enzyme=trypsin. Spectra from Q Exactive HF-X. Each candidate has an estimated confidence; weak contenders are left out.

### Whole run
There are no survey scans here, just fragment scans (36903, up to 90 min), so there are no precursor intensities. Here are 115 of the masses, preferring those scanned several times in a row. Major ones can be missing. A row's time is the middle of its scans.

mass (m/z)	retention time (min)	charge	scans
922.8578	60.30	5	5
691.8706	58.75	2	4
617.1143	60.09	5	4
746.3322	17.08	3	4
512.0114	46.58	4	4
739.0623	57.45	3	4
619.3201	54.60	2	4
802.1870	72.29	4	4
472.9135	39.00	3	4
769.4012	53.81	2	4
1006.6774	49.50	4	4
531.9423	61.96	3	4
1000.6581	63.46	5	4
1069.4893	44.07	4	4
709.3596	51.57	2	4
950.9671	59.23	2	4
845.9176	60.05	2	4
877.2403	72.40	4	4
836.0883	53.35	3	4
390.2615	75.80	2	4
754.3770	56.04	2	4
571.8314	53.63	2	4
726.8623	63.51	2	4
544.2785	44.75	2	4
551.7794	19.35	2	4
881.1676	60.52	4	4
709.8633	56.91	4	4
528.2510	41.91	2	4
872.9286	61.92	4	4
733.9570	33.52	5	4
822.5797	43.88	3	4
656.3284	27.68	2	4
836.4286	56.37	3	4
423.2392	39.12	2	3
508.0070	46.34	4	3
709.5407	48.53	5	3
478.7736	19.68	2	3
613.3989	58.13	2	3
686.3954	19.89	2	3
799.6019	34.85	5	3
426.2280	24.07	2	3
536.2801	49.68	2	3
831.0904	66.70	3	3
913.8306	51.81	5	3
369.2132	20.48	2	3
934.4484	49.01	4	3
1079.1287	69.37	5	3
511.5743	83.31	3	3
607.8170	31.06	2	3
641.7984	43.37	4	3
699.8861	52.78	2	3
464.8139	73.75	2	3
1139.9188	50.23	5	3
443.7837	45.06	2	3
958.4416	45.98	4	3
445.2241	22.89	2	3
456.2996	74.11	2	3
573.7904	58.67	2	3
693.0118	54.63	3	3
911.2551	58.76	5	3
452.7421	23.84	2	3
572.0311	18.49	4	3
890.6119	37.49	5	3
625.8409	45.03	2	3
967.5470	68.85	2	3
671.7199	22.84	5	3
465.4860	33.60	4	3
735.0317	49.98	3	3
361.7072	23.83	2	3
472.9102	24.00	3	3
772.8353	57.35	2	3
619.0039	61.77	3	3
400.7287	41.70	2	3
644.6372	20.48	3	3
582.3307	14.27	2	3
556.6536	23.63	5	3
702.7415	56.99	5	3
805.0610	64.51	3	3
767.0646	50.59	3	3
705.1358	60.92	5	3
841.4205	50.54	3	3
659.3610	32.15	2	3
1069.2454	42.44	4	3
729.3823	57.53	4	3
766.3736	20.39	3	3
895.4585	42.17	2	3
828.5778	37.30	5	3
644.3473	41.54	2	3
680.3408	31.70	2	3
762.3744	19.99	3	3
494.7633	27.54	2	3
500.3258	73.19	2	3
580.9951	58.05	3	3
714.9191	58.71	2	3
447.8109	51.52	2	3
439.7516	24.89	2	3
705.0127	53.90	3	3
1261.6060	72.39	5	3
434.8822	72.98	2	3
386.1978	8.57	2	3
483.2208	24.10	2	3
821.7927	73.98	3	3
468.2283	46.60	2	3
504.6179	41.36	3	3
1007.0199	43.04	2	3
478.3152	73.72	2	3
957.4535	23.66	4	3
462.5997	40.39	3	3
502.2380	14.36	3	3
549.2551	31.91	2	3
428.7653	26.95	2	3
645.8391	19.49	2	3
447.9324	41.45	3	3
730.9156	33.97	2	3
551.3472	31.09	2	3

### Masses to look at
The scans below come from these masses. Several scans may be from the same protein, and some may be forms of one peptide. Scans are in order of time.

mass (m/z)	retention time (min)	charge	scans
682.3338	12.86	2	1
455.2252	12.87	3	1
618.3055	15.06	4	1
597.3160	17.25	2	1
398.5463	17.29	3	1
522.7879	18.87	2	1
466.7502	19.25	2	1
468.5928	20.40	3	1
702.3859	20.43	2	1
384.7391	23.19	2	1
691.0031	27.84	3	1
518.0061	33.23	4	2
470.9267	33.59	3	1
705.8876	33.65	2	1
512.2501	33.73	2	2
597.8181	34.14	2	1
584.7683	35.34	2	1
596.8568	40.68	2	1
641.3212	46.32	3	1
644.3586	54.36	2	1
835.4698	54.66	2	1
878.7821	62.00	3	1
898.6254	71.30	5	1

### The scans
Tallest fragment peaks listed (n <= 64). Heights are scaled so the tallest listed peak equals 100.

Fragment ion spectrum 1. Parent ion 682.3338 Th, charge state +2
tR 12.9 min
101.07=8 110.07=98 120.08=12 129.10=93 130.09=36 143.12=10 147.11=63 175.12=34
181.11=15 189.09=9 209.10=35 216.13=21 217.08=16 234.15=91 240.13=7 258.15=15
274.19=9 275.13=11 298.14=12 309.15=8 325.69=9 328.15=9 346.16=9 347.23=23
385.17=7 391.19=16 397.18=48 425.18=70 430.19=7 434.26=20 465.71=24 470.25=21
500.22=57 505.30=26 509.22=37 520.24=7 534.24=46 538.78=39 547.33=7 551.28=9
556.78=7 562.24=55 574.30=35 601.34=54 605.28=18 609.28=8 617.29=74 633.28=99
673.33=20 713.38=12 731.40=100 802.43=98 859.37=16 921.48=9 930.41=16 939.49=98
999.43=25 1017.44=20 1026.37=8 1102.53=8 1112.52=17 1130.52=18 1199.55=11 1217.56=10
Candidate peptides:
#1 SEAHHAPEASLSK, probability 0.99
Ions assigned: immonium H 110.07, y1-18 129.10, y1-17 130.09, y1 147.11, int AH-28 181.11, a2 189.09, int AH 209.10, y2-18 216.13, b2 217.08, y2 234.15, int HH 275.13, int APE 298.14, int AHH 346.16, y3 347.23, int PEAS 385.17, a4 397.18, b4 425.18, b8^2 430.19, y4 434.26, b9^2 465.71, y9^2 470.25, b10-18^2 500.22, y5 505.30, b10^2 509.22, a5 534.24, y10^2 538.78, b5 562.24, y11^2 574.30, a6 605.28, b12^2 609.28, b6 633.28, p-18^2 673.33, y7-18 713.38, y7 731.40, y8 802.43, b8 859.37, y9-18 921.48, b9 930.41, y9 939.49, b10-18 999.43, b10 1017.44, a11 1102.53, b11-18 1112.52, b11 1130.52, b12-18 1199.55, b12 1217.56

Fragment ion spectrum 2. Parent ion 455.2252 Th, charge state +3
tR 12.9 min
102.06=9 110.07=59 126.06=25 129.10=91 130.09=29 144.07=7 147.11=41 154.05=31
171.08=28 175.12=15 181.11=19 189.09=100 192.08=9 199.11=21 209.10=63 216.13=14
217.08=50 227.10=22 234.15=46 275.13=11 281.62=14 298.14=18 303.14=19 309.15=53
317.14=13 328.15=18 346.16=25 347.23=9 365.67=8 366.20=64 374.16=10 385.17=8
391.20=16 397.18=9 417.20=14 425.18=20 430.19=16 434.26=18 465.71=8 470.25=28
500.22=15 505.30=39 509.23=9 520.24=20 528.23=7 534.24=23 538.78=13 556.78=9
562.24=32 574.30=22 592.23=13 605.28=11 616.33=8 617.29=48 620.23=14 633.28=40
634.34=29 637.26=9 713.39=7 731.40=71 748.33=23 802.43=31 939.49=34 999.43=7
The same neutral mass as scan 1, at another charge and at about the same time. Shared peaks include that scan's y4, y5, y7, y8, y9, y9^2, y10^2 and y11^2.
Candidate peptides:
#1 SEAHHAPEASLSK, probability 0.99
Ions assigned: immonium E 102.06, immonium H 110.07, y1-18 129.10, y1-17 130.09, y1 147.11, int AH-28 181.11, a2 189.09, int PE-28 199.11, int AH 209.10, y2-18 216.13, b2 217.08, int PE 227.10, y2 234.15, int HH 275.13, b5^2 281.62, int APE 298.14, b6^2 317.14, int AHH 346.16, y3 347.23, b7^2 365.67, y7^2 366.20, int PEAS 385.17, a4 397.18, int AHHA 417.20, b4 425.18, b8^2 430.19, y4 434.26, b9^2 465.71, y9^2 470.25, b10-18^2 500.22, y5 505.30, b10^2 509.23, a5 534.24, y10^2 538.78, b5 562.24, y11^2 574.30, a6 605.28, y6-18 616.33, b6 633.28, y6 634.34, y7-18 713.39, y7 731.40, y8 802.43, y9 939.49, b10-18 999.43

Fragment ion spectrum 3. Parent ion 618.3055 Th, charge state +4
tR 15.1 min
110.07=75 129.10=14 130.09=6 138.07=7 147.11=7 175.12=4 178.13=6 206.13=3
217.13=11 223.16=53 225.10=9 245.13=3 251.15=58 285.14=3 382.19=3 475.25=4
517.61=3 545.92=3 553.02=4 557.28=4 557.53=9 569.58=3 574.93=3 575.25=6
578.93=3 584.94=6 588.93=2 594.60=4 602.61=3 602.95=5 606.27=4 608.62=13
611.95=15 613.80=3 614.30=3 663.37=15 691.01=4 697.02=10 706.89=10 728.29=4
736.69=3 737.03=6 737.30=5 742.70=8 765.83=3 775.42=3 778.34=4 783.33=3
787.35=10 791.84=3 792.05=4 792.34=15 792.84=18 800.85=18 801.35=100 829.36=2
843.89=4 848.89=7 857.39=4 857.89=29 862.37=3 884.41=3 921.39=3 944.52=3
Candidate peptides:
#1 PFHSGEHEHSPAGRPPFKPSGSK, probability 0.90
Ions assigned: immonium H 110.07, y1-18 129.10, y1-17 130.09, y1 147.11, a2 217.13, b2 245.13, b3 382.19, y5 475.25, y21^4 557.28, y21^4 13C 557.53, p-18^4 613.80, y13^2 663.37, y20^3 697.02, y14^2 706.89, y21^3 742.70, y15^2 775.42, b7 792.34, b8 921.39, y9 944.52

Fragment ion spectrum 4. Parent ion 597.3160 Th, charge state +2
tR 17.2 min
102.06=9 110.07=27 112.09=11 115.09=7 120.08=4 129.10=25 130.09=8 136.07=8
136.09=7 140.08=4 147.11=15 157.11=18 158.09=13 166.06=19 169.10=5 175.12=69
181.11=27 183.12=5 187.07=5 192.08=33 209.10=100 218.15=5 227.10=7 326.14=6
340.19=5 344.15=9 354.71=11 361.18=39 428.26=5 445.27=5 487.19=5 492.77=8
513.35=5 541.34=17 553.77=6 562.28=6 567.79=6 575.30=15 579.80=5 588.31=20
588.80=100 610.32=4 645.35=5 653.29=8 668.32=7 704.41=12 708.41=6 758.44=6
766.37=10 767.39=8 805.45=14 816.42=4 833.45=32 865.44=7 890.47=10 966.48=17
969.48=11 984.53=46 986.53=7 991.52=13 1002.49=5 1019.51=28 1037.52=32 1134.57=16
Candidate peptides:
#1 RATVIYEGER, probability 0.99
Ions assigned: immonium E 102.06, immonium R-17 112.09, immonium Y 136.07, y1-18 157.11, y1-17 158.09, y1 175.12, int EG 187.07, y3-17 344.15, y3 361.18, b4 428.26, a5 513.35, b5 541.34, p-18^2 588.31, p-17^2 588.80, y5 653.29, b6 704.41, y6 766.37, a7 805.45, b7-17 816.42, b7 833.45, y7 865.44, b8 890.47, y8 966.48, a9 991.52, b9-17 1002.49, b9 1019.51, y9 1037.52

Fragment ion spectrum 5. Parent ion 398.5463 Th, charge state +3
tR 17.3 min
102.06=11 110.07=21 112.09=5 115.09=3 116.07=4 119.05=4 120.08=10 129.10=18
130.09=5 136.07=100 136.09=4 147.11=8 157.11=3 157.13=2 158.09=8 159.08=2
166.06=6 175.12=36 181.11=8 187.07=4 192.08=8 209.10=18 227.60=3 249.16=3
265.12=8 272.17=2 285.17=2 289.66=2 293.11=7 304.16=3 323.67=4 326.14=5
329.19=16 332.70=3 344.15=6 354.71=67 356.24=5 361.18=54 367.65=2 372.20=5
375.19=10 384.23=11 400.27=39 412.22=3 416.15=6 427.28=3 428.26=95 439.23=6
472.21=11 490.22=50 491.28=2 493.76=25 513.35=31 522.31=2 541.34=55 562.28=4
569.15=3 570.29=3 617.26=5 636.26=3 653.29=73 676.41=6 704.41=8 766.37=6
The same neutral mass as scan 4, at another charge and at about the same time. Recurring here: scan 4's b4, b5, b6, y1, y3, y5 and y6.
Candidate peptides:
#1 RATVIYEGER, probability 0.99
Ions assigned: immonium E 102.06, immonium R-17 112.09, immonium Y 136.07, y1-18 157.11, y1-17 158.09, int EG-28 159.08, y1 175.12, int EG 187.07, int YE-28 265.12, int YE 293.11, y2 304.16, b3 329.19, y3-17 344.15, y3 361.18, a4 400.27, b4 428.26, y4-18 472.21, y4 490.22, a5 513.35, b5 541.34, y5-17 636.26, y5 653.29, a6 676.41, b6 704.41, y6 766.37

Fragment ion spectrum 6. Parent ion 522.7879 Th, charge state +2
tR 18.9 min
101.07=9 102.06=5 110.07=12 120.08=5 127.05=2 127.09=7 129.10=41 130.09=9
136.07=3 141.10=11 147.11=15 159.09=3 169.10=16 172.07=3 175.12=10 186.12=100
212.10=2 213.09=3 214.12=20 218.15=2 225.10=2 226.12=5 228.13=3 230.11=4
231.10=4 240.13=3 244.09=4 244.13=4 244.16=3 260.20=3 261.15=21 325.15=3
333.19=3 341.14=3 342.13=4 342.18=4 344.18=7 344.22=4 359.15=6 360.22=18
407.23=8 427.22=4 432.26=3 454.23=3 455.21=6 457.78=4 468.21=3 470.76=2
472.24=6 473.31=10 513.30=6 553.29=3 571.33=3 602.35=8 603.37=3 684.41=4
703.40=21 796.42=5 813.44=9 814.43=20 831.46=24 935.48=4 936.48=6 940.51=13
Candidate peptides:
#1 NVQTEIVNK, probability 0.99
Ions assigned: immonium Q 101.07, immonium E 102.06, y1-18 129.10, y1-17 130.09, y1 147.11, a2 186.12, int QT-18 212.10, int TE-18 213.09, b2 214.12, int VQ 228.13, int QT 230.11, int TE 231.10, y2-17 244.13, y2 261.15, b3-17 325.15, int QTE-18 341.14, b3 342.18, int TEI 344.18, int QTE 359.15, y3 360.22, y7-18^2 407.23, int QTEI 472.24, y4 473.31, y5 602.35, y6 703.40, y7-18 813.44, y7-17 814.43, y7 831.46

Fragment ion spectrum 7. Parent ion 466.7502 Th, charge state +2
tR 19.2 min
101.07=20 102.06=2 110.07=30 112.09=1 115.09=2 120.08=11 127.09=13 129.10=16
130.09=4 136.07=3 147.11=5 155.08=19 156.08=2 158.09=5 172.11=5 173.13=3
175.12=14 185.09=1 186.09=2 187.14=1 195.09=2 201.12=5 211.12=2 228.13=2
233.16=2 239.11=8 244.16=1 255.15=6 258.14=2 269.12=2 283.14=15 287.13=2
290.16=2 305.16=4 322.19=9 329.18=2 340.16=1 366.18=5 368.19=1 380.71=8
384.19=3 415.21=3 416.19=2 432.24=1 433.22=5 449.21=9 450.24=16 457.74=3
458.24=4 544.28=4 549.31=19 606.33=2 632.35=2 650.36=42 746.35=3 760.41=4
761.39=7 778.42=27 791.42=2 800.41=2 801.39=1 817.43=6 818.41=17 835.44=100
Candidate peptides:
#1 PGQTVQFR, probability 0.99
Ions assigned: immonium Q 101.07, immonium R-17 112.09, immonium F 120.08, a2 127.09, b2 155.08, y1-17 158.09, int TV-28 173.13, y1 175.12, int GQ 186.09, int TV 201.12, int VQ 228.13, a3 255.15, int GQT-18 269.12, b3 283.14, int GQT 287.13, y2-17 305.16, y2 322.19, int QTV 329.18, b4-18 366.18, y6-18^2 380.71, b4 384.19, y3-18 432.24, y3-17 433.22, y3 450.24, p-18^2 457.74, p-17^2 458.24, y4 549.31, y5-18 632.35, y5 650.36, y6-18 760.41, y6-17 761.39, y6 778.42, y7-18 817.43, y7-17 818.41, y7 835.44

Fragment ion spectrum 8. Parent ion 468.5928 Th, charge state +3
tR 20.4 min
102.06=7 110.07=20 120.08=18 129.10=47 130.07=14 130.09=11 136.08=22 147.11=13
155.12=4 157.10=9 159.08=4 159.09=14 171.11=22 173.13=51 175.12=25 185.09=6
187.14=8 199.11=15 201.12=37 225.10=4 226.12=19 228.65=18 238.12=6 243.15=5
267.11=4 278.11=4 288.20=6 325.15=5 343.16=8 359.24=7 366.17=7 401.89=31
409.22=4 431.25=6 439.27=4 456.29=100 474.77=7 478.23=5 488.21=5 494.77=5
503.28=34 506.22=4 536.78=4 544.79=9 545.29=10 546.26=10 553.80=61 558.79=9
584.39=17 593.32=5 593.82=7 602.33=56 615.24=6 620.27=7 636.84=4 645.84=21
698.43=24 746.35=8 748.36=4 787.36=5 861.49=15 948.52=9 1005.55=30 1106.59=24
Candidate peptides:
#1 ISPTGSYNKPALR, probability 0.99
Ions assigned: immonium Y 136.08, int SP-28 157.10, int TG 159.08, int PT-28 171.11, a2 173.13, y1 175.12, int SP 185.09, int PT 199.11, b2 201.12, y4^2 228.65, int NK 243.15, int YN 278.11, y2 288.20, int SPTG 343.16, y3 359.24, y11^3 401.89, y7^2 431.25, y4-17 439.27, y4 456.29, y8^2 474.77, y9-17^2 494.77, y9^2 503.28, int PTGSY 506.22, y10-18^2 544.79, y10-17^2 545.29, y10^2 553.80, y5 584.39, y11-18^2 593.32, y11-17^2 593.82, y11^2 602.33, int PTGSYN 620.27, y12-18^2 636.84, y12^2 645.84, y6 698.43, y7 861.49, y8 948.52, y9 1005.55, y10 1106.59

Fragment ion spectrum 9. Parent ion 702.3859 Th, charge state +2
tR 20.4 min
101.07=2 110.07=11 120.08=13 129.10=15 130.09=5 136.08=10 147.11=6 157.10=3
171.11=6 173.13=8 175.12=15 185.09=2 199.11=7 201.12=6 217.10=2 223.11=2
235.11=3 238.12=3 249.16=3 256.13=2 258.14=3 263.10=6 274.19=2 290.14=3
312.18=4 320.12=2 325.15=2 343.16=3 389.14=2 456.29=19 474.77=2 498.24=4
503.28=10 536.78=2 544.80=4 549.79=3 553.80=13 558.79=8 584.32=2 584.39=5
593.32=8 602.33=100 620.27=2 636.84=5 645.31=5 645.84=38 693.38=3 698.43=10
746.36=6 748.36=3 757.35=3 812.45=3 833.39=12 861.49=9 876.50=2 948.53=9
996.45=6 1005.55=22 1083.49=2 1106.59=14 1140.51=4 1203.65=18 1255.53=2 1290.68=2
Same neutral mass as scan 8, at another charge and at about the same time. Shared peaks include that scan's y8, y8^2, y9, y9^2, y10, y10^2, y11^2 and y12^2.
Candidate peptides:
#1 ISPTGSYNKPALR, probability 0.99
Ions assigned: immonium Y 136.08, int SP-28 157.10, int PT-28 171.11, a2 173.13, y1 175.12, int SP 185.09, int PT 199.11, b2 201.12, int PTG-18 238.12, int PTG 256.13, int SPTG 343.16, y4 456.29, y8^2 474.77, y9^2 503.28, y10-18^2 544.80, b11-18^2 549.79, y10^2 553.80, b11^2 558.79, y5 584.39, y11-18^2 593.32, y11^2 602.33, int PTGSYN 620.27, y12-18^2 636.84, y12^2 645.84, p-18^2 693.38, y6 698.43, y7 861.49, y8 948.53, y9 1005.55, y10 1106.59, y11 1203.65, y12 1290.68

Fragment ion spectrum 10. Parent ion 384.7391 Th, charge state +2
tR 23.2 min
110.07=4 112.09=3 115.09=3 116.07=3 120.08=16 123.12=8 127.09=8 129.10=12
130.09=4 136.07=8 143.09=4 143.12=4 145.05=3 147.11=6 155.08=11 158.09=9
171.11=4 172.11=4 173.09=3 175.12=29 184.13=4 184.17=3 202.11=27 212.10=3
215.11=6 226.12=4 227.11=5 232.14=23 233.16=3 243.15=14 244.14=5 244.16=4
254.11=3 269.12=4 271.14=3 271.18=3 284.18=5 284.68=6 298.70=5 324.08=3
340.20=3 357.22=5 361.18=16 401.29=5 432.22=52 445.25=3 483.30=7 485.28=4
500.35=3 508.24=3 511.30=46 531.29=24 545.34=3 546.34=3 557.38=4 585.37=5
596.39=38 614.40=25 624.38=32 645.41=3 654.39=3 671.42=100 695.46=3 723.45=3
Candidate peptides:
#1 PGGGVLLR, probability 0.99
Ions assigned: immonium R-17 112.09, a2 127.09, b2 155.08, y1-17 158.09, y1 175.12, b3 212.10, b4 269.12, int GGGV 271.14, y2-17 271.18, y3 401.29, y4 500.35, y5 557.38, y6 614.40, y7-17 654.39, y7 671.42

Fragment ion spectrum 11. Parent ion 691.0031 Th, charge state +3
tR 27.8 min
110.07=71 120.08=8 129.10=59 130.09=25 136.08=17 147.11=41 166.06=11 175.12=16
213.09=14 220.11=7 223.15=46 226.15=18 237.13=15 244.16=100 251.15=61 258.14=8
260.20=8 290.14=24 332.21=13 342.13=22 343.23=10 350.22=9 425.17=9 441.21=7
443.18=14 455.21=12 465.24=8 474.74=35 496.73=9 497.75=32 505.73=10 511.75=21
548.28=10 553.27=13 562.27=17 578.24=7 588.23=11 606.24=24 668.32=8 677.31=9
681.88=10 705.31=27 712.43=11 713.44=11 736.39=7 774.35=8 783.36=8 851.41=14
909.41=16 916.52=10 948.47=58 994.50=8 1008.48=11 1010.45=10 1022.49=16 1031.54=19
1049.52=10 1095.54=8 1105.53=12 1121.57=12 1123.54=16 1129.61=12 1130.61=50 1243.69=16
Candidate peptides:
#1 GPGQELPGASQTLP[+15.9949]GTSSSQR, probability 0.20
#2 IHPQPGADHGEGRSSINGNK, probability 0.05
#3 something unlisted, probability 0.75
Ions assigned under the best match: y1 175.12, y9^2 474.74, y13^2 668.32, y7-17 705.31, y9 948.47, b11 1022.49, y10 1049.52, a12 1095.54, b12-18 1105.53, b12 1123.54

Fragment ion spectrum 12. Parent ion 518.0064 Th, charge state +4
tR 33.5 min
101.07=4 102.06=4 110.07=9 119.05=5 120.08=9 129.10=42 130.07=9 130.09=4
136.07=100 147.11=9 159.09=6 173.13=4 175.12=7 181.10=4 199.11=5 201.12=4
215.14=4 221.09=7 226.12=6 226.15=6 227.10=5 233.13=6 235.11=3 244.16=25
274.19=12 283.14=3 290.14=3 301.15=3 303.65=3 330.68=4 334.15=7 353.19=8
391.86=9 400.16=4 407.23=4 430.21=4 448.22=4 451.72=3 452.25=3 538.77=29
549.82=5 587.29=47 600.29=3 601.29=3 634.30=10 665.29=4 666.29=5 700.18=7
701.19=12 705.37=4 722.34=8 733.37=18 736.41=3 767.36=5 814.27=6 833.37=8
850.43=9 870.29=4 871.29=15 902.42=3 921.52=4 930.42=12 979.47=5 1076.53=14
Candidate peptides:
#1 GDKFWVYPPEKGEEYPK, probability 0.99
Ions assigned: immonium E 102.06, immonium F 120.08, y1-18 129.10, y1-17 130.09, immonium Y 136.07, y1 147.11, immonium W 159.09, int PE-28 199.11, y2-18 226.15, int PE 227.10, y2 244.16, b3-18 283.14, b3 301.15, int FW 334.15, y10^3 391.86, y3 407.23, b4-18 430.21, b4 448.22, int PPEK 452.25, y9^2 538.77, y10^2 587.29, b5 634.30, a6 705.37, y6 722.34, b6 733.37, y7 850.43, y8 979.47, y9 1076.53

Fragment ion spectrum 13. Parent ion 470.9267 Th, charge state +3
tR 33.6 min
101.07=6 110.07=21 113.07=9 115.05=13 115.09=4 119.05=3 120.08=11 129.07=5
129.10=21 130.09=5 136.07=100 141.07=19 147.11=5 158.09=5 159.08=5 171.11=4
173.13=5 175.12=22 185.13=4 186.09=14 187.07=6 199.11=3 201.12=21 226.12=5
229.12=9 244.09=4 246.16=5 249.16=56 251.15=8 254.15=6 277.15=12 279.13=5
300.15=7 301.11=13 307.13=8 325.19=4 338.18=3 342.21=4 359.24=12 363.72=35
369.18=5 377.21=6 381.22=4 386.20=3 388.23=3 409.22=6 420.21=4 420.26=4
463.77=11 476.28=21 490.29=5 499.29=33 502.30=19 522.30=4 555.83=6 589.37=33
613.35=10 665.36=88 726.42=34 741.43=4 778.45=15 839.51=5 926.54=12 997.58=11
Candidate peptides:
#1 GGADIASIHLVTTR, probability 0.99
Ions assigned: immonium H 110.07, b2 115.05, a3 158.09, y1 175.12, b3 186.09, int GAD 244.09, int ADI 300.15, b4 301.11, int SIH 338.18, y6^2 363.72, y3 377.21, int ASIH 409.22, y7^2 420.26, y8^2 463.77, y4 476.28, y9-18^2 490.29, y9^2 499.29, y10^2 555.83, y5 589.37, y11^2 613.35, y6 726.42, y7 839.51, y8 926.54, y9 997.58

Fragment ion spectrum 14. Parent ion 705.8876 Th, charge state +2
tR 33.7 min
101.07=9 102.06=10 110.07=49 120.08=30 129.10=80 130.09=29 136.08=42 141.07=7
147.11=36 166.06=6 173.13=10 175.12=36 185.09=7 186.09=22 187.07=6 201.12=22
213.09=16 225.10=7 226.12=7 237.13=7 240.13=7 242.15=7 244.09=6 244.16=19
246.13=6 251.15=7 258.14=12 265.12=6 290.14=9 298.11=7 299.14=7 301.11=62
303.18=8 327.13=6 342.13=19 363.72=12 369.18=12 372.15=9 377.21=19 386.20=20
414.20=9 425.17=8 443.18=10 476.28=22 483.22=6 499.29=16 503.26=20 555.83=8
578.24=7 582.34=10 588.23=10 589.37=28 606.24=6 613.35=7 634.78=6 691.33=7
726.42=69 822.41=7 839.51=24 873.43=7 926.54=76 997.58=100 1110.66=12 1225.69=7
The same neutral mass as scan 13, in a different charge state and at about the same time. Shared peaks include that scan's y5, y6, y7, y8, y9, y9^2, y10^2 and y11^2.
Candidate peptides:
#1 GGADIASIHLVTTR, probability 0.99
Ions assigned: immonium H 110.07, int SI-28 173.13, y1 175.12, b3 186.09, int AD 187.07, int SI 201.12, int GAD 244.09, int IH 251.15, b4 301.11, y3 377.21, a5 386.20, b5 414.20, y4 476.28, y9^2 499.29, y10^2 555.83, y5 589.37, y11^2 613.35, y6 726.42, b9 822.41, y7 839.51, y8 926.54, y9 997.58, y10 1110.66, y11 1225.69

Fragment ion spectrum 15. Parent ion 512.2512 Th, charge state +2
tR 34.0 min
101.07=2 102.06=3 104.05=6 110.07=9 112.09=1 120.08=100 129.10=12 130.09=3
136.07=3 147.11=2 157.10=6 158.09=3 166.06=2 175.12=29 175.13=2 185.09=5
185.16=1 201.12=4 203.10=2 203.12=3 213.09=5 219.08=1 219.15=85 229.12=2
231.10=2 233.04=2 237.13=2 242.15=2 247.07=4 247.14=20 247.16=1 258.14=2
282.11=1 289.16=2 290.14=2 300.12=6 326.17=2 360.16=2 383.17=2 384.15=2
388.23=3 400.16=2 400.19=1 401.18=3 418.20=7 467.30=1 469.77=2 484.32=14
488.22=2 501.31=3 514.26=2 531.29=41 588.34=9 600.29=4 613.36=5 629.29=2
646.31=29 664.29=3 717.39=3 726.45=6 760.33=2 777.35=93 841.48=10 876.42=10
Candidate peptides:
#1 FVMDIQDR, probability 0.99
Ions assigned: immonium Q 101.07, immonium M 104.05, immonium R-17 112.09, immonium F 120.08, y1-17 158.09, y1 175.12, int DI-28 201.12, int MD-28 219.08, a2 219.15, int DI 229.12, int IQ 242.15, int MD 247.07, b2 247.14, y2 290.14, int MDI 360.16, y3-18 400.19, y3-17 401.18, y3 418.20, int MDIQ 488.22, y4-17 514.26, y4 531.29, y5-17 629.29, y5 646.31, y6-17 760.33, y6 777.35, y7 876.42

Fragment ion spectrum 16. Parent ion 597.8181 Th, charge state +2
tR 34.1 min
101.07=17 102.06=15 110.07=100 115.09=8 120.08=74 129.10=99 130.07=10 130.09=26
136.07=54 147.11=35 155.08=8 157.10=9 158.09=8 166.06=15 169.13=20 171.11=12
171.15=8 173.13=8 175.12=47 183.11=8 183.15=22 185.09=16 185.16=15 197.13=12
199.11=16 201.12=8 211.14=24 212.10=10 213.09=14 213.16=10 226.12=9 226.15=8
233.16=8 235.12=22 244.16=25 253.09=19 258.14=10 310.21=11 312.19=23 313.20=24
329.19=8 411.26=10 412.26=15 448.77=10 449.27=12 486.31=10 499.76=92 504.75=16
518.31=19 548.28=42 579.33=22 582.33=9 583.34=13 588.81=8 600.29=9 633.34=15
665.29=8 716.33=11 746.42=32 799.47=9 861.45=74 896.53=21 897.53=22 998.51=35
Candidate peptides:
#1 VPHDLDMVLR, probability 0.99
Ions assigned: immonium H 110.07, y1-17 158.09, a2 169.13, y1 175.12, b2 197.13, y8^2 499.76, y4 518.31, y9^2 548.28, p-18^2 588.81, y5 633.34, y6 746.42, y7 861.45, y8 998.51

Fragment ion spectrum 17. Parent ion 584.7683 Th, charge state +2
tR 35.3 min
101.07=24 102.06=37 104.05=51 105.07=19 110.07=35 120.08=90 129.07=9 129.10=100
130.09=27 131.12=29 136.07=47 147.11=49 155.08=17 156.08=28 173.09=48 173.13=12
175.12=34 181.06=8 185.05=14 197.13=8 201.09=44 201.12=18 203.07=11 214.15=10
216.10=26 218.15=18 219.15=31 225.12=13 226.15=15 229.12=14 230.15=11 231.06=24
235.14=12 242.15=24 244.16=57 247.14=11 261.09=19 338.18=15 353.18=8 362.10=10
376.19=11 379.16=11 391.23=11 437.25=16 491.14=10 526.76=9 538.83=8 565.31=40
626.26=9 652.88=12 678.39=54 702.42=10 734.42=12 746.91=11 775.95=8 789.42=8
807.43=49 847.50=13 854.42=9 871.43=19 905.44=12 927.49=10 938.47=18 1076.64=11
Candidate peptides:
#1 DDMEIQVYR, probability 0.99
Ions assigned: immonium Q 101.07, immonium E 102.06, immonium M 104.05, immonium Y 136.07, y1 175.12, a2 203.07, b2 231.06, y2 338.18, b3 362.10, y3 437.25, b4 491.14, y4 565.31, y5 678.39, y6-18 789.42, y6 807.43, y7 938.47

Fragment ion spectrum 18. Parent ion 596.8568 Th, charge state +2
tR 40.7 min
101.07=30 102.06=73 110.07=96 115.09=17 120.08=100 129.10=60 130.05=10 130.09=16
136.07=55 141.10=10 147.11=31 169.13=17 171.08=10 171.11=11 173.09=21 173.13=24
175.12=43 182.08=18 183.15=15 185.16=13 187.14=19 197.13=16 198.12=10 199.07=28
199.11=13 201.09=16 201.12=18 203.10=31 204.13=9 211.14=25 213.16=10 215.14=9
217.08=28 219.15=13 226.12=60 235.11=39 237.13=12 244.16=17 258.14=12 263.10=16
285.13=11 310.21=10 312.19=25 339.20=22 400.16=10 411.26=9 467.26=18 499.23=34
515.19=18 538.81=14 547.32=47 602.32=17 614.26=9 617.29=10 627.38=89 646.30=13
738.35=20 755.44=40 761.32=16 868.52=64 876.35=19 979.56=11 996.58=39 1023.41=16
Candidate peptides:
#1 VPQLQPEILR, probability 0.99
From: ADAMTS-like protein 4 (ADAMTSL4, Q6UY14)
Ions assigned: immonium Q 101.07, immonium E 102.06, a2 169.13, y1 175.12, b2 197.13, int PQL 339.20, int PQLQ 467.26, y9-17^2 538.81, y9^2 547.32, y5 627.38, y6 755.44, y7 868.52, y8-17 979.56, y8 996.58

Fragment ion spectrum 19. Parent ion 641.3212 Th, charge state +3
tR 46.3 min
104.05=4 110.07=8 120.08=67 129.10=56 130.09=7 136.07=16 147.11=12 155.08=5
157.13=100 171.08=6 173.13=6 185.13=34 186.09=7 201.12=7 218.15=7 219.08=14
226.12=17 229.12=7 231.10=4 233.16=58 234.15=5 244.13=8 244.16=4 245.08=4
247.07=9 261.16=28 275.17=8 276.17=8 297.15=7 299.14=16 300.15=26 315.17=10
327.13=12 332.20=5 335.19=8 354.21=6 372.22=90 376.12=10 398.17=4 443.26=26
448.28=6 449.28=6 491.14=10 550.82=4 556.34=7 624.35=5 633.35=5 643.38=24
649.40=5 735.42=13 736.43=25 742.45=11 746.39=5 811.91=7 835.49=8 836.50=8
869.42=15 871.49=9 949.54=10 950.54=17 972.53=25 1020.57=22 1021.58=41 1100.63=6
Candidate peptides:
#1 ALDMEDFKTEVSIAPGAK, probability 0.99
Ions assigned: immonium M 104.05, immonium F 120.08, y1-18 129.10, y1-17 130.09, y1 147.11, int PG 155.08, a2 157.13, b2 185.13, y2-17 201.12, y2 218.15, int DM-28 219.08, int APG 226.12, int LD 229.12, int TE 231.10, int ED 245.08, int DM 247.07, y3 275.17, int FK 276.17, int APGA 297.15, b3 300.15, y4-18 354.21, y4 372.22, int DME 376.12, y5 443.26, int DMED 491.14, y11^2 550.82, y6 556.34, y12^2 624.35, y7 643.38, y8 742.45, y14^2 746.39, y15^2 811.91, y16^2 869.42, y9 871.49, y10 972.53, y11 1100.63
Apparently also in the isolation window: FLANVSTVLTSK, charge 2, m/z 640.36; its peaks: y2 234.15, b2 261.16, b3 332.20, y3 335.19, y4 448.28, y7 735.42

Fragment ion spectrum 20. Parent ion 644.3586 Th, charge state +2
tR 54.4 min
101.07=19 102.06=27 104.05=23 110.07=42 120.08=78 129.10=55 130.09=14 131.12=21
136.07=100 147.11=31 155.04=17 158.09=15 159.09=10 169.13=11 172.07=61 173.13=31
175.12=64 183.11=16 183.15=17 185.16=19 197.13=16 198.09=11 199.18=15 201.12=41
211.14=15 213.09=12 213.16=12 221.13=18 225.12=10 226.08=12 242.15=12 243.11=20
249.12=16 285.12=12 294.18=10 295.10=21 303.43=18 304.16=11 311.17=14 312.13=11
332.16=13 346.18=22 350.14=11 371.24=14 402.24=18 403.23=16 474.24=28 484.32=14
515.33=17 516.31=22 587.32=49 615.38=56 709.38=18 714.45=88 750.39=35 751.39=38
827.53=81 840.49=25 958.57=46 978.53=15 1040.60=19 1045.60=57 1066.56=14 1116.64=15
Candidate peptides:
#1 GNASMLVVLVER, probability 0.99
Ions assigned: immonium E 102.06, immonium M 104.05, b2-17 155.04, y1-17 158.09, b2 172.07, y1 175.12, b3-17 226.08, b3 243.11, y2 304.16, b4-18 312.13, int SML 332.16, y3 403.23, y4 516.31, y5 615.38, y6 714.45, y7 827.53, y8 958.57, y9 1045.60, y10 1116.64
Apparently also in the isolation window: IPPVSTNLENLYLQGNR, charge 3, m/z 643.35; its peaks: b2 211.14, y3 346.18, y4 474.24, y5 587.32, b7 709.38, y6 750.39

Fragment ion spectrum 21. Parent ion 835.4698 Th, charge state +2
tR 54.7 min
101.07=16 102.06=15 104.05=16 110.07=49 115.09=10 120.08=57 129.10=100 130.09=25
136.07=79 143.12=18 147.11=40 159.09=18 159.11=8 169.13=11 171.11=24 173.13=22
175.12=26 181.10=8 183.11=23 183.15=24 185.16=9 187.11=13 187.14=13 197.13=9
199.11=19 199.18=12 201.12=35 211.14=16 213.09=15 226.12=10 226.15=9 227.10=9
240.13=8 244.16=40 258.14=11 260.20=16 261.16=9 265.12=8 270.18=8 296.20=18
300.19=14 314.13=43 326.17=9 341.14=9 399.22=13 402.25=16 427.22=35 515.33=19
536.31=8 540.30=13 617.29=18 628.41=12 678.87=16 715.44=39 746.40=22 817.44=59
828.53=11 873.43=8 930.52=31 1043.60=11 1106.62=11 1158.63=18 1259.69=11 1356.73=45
Candidate peptides:
#1 VTIPTDLIASNGEVIK, probability 0.99
Ions assigned: immonium E 102.06, y1-18 129.10, y1-17 130.09, y1 147.11, a2 173.13, b2-18 183.11, b2 201.12, y2 260.20, b3-18 296.20, int PTD 314.13, int GEVI 399.22, int IPTD 427.22, int PTDLI 540.30, y13^2 678.87, y7 746.40, y8 817.44, y9 930.52, y10 1043.60, y11 1158.63, y12 1259.69, y13 1356.73

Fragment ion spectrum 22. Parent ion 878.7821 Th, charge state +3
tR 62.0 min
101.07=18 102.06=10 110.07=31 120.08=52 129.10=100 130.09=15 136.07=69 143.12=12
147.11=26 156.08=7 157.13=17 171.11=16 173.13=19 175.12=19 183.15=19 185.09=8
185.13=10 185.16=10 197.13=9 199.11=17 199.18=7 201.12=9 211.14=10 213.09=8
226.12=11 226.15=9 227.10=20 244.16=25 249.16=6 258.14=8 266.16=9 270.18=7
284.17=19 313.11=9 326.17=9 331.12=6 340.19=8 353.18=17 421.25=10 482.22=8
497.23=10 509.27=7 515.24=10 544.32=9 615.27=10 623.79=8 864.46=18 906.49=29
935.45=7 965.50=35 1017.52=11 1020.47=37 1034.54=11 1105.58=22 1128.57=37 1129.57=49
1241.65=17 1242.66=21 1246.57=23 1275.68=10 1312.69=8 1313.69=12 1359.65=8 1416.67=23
Candidate peptides:
#1 [-17.0265]-QLQESLSHNPELGLAQGSFAFIHK, probability 0.99
Ions assigned: immonium Q 101.07, immonium E 102.06, immonium H 110.07, immonium F 120.08, y1-18 129.10, y1-17 130.09, y1 147.11, a2 197.13, y2-18 266.16, y2 284.17, int PEL 340.19, b3 353.18, b4 482.22, y9-17^2 509.27, y4 544.32, b11-17^2 615.27, b11^2 623.79, y8 906.49, y9-17 1017.52, b9 1020.47, y9 1034.54, y10 1105.58, b11 1246.57, y12 1275.68, b12 1359.65, b13 1416.67
Apparently also in the isolation window: ALDGSALYTGSALDFVR, charge 2, m/z 878.46; its peaks: y1 175.12, b2 185.13, y3 421.25, b6 515.24, y8 864.46, y9 965.50, y10 1128.57, y11 1241.65, y12 1312.69

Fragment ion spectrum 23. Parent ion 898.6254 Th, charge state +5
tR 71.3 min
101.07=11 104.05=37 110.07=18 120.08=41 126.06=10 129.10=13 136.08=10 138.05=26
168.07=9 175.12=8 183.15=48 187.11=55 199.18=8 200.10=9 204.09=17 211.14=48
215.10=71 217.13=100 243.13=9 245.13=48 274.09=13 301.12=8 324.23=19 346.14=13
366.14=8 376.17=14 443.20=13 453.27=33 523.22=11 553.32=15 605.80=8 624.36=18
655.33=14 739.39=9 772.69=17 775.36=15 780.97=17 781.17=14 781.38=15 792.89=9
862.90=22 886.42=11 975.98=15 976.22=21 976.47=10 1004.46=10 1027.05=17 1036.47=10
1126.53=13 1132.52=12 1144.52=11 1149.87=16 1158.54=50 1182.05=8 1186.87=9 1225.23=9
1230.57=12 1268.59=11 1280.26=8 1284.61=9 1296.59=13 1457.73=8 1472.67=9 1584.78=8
Candidate peptides:
#1 N[+0.9840]VMPFPLLEPFNFHDVFQPFYDMIHQAQQAM[+15.9949]DAHLQR, probability 0.85
#2 something unlisted, probability 0.15
Ions assigned: immonium Q 101.07, immonium M 104.05, immonium H 110.07, immonium F 120.08, immonium Y 136.08, y1 175.12, a2 187.11, b2 215.10, int PLL 324.23, b3 346.14, int MPF 376.17, b4 443.20, int PLLE 453.27, int PFYD 523.22, y4 553.32, y5 624.36, y6 739.39, y19^3 772.69, y13^2 775.36, y7 886.42, y17^2 1036.47, y19-64^2 1126.53, y28^3 1149.87, y19^2 1158.54, y30^3 1230.57, y11 1284.61

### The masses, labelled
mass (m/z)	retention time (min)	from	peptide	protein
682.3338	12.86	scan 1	SEAHHAPEASLSK	-
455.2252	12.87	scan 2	SEAHHAPEASLSK	-
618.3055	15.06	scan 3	PFHSGEHEHSPAGRPPFKPSGSK	-
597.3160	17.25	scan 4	RATVIYEGER	-
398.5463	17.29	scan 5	RATVIYEGER	-
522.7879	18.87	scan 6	NVQTEIVNK	-
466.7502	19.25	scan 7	PGQTVQFR	-
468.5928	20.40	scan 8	ISPTGSYNKPALR	-
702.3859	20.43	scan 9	ISPTGSYNKPALR	-
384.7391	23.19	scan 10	PGGGVLLR	-
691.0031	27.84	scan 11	GPGQELPGASQTLP[+15.9949]GTSSSQR (only a guess)	-
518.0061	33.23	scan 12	GDKFWVYPPEKGEEYPK	-
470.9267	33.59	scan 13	GGADIASIHLVTTR	-
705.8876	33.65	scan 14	GGADIASIHLVTTR	-
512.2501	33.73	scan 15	FVMDIQDR	-
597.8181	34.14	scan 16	VPHDLDMVLR	-
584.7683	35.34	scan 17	DDMEIQVYR	-
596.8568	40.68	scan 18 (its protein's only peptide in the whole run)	VPQLQPEILR	ADAMTSL4 (rests on one peptide)
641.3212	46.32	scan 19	ALDMEDFKTEVSIAPGAK	-
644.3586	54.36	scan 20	GNASMLVVLVER	-
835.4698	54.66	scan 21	VTIPTDLIASNGEVIK	-
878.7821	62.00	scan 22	[-17.0265]-QLQESLSHNPELGLAQGSFAFIHK	-
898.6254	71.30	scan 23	N[+0.9840]VMPFPLLEPFNFHDVFQPFYDMIHQAQQAM[+15.9949]DAHLQR	-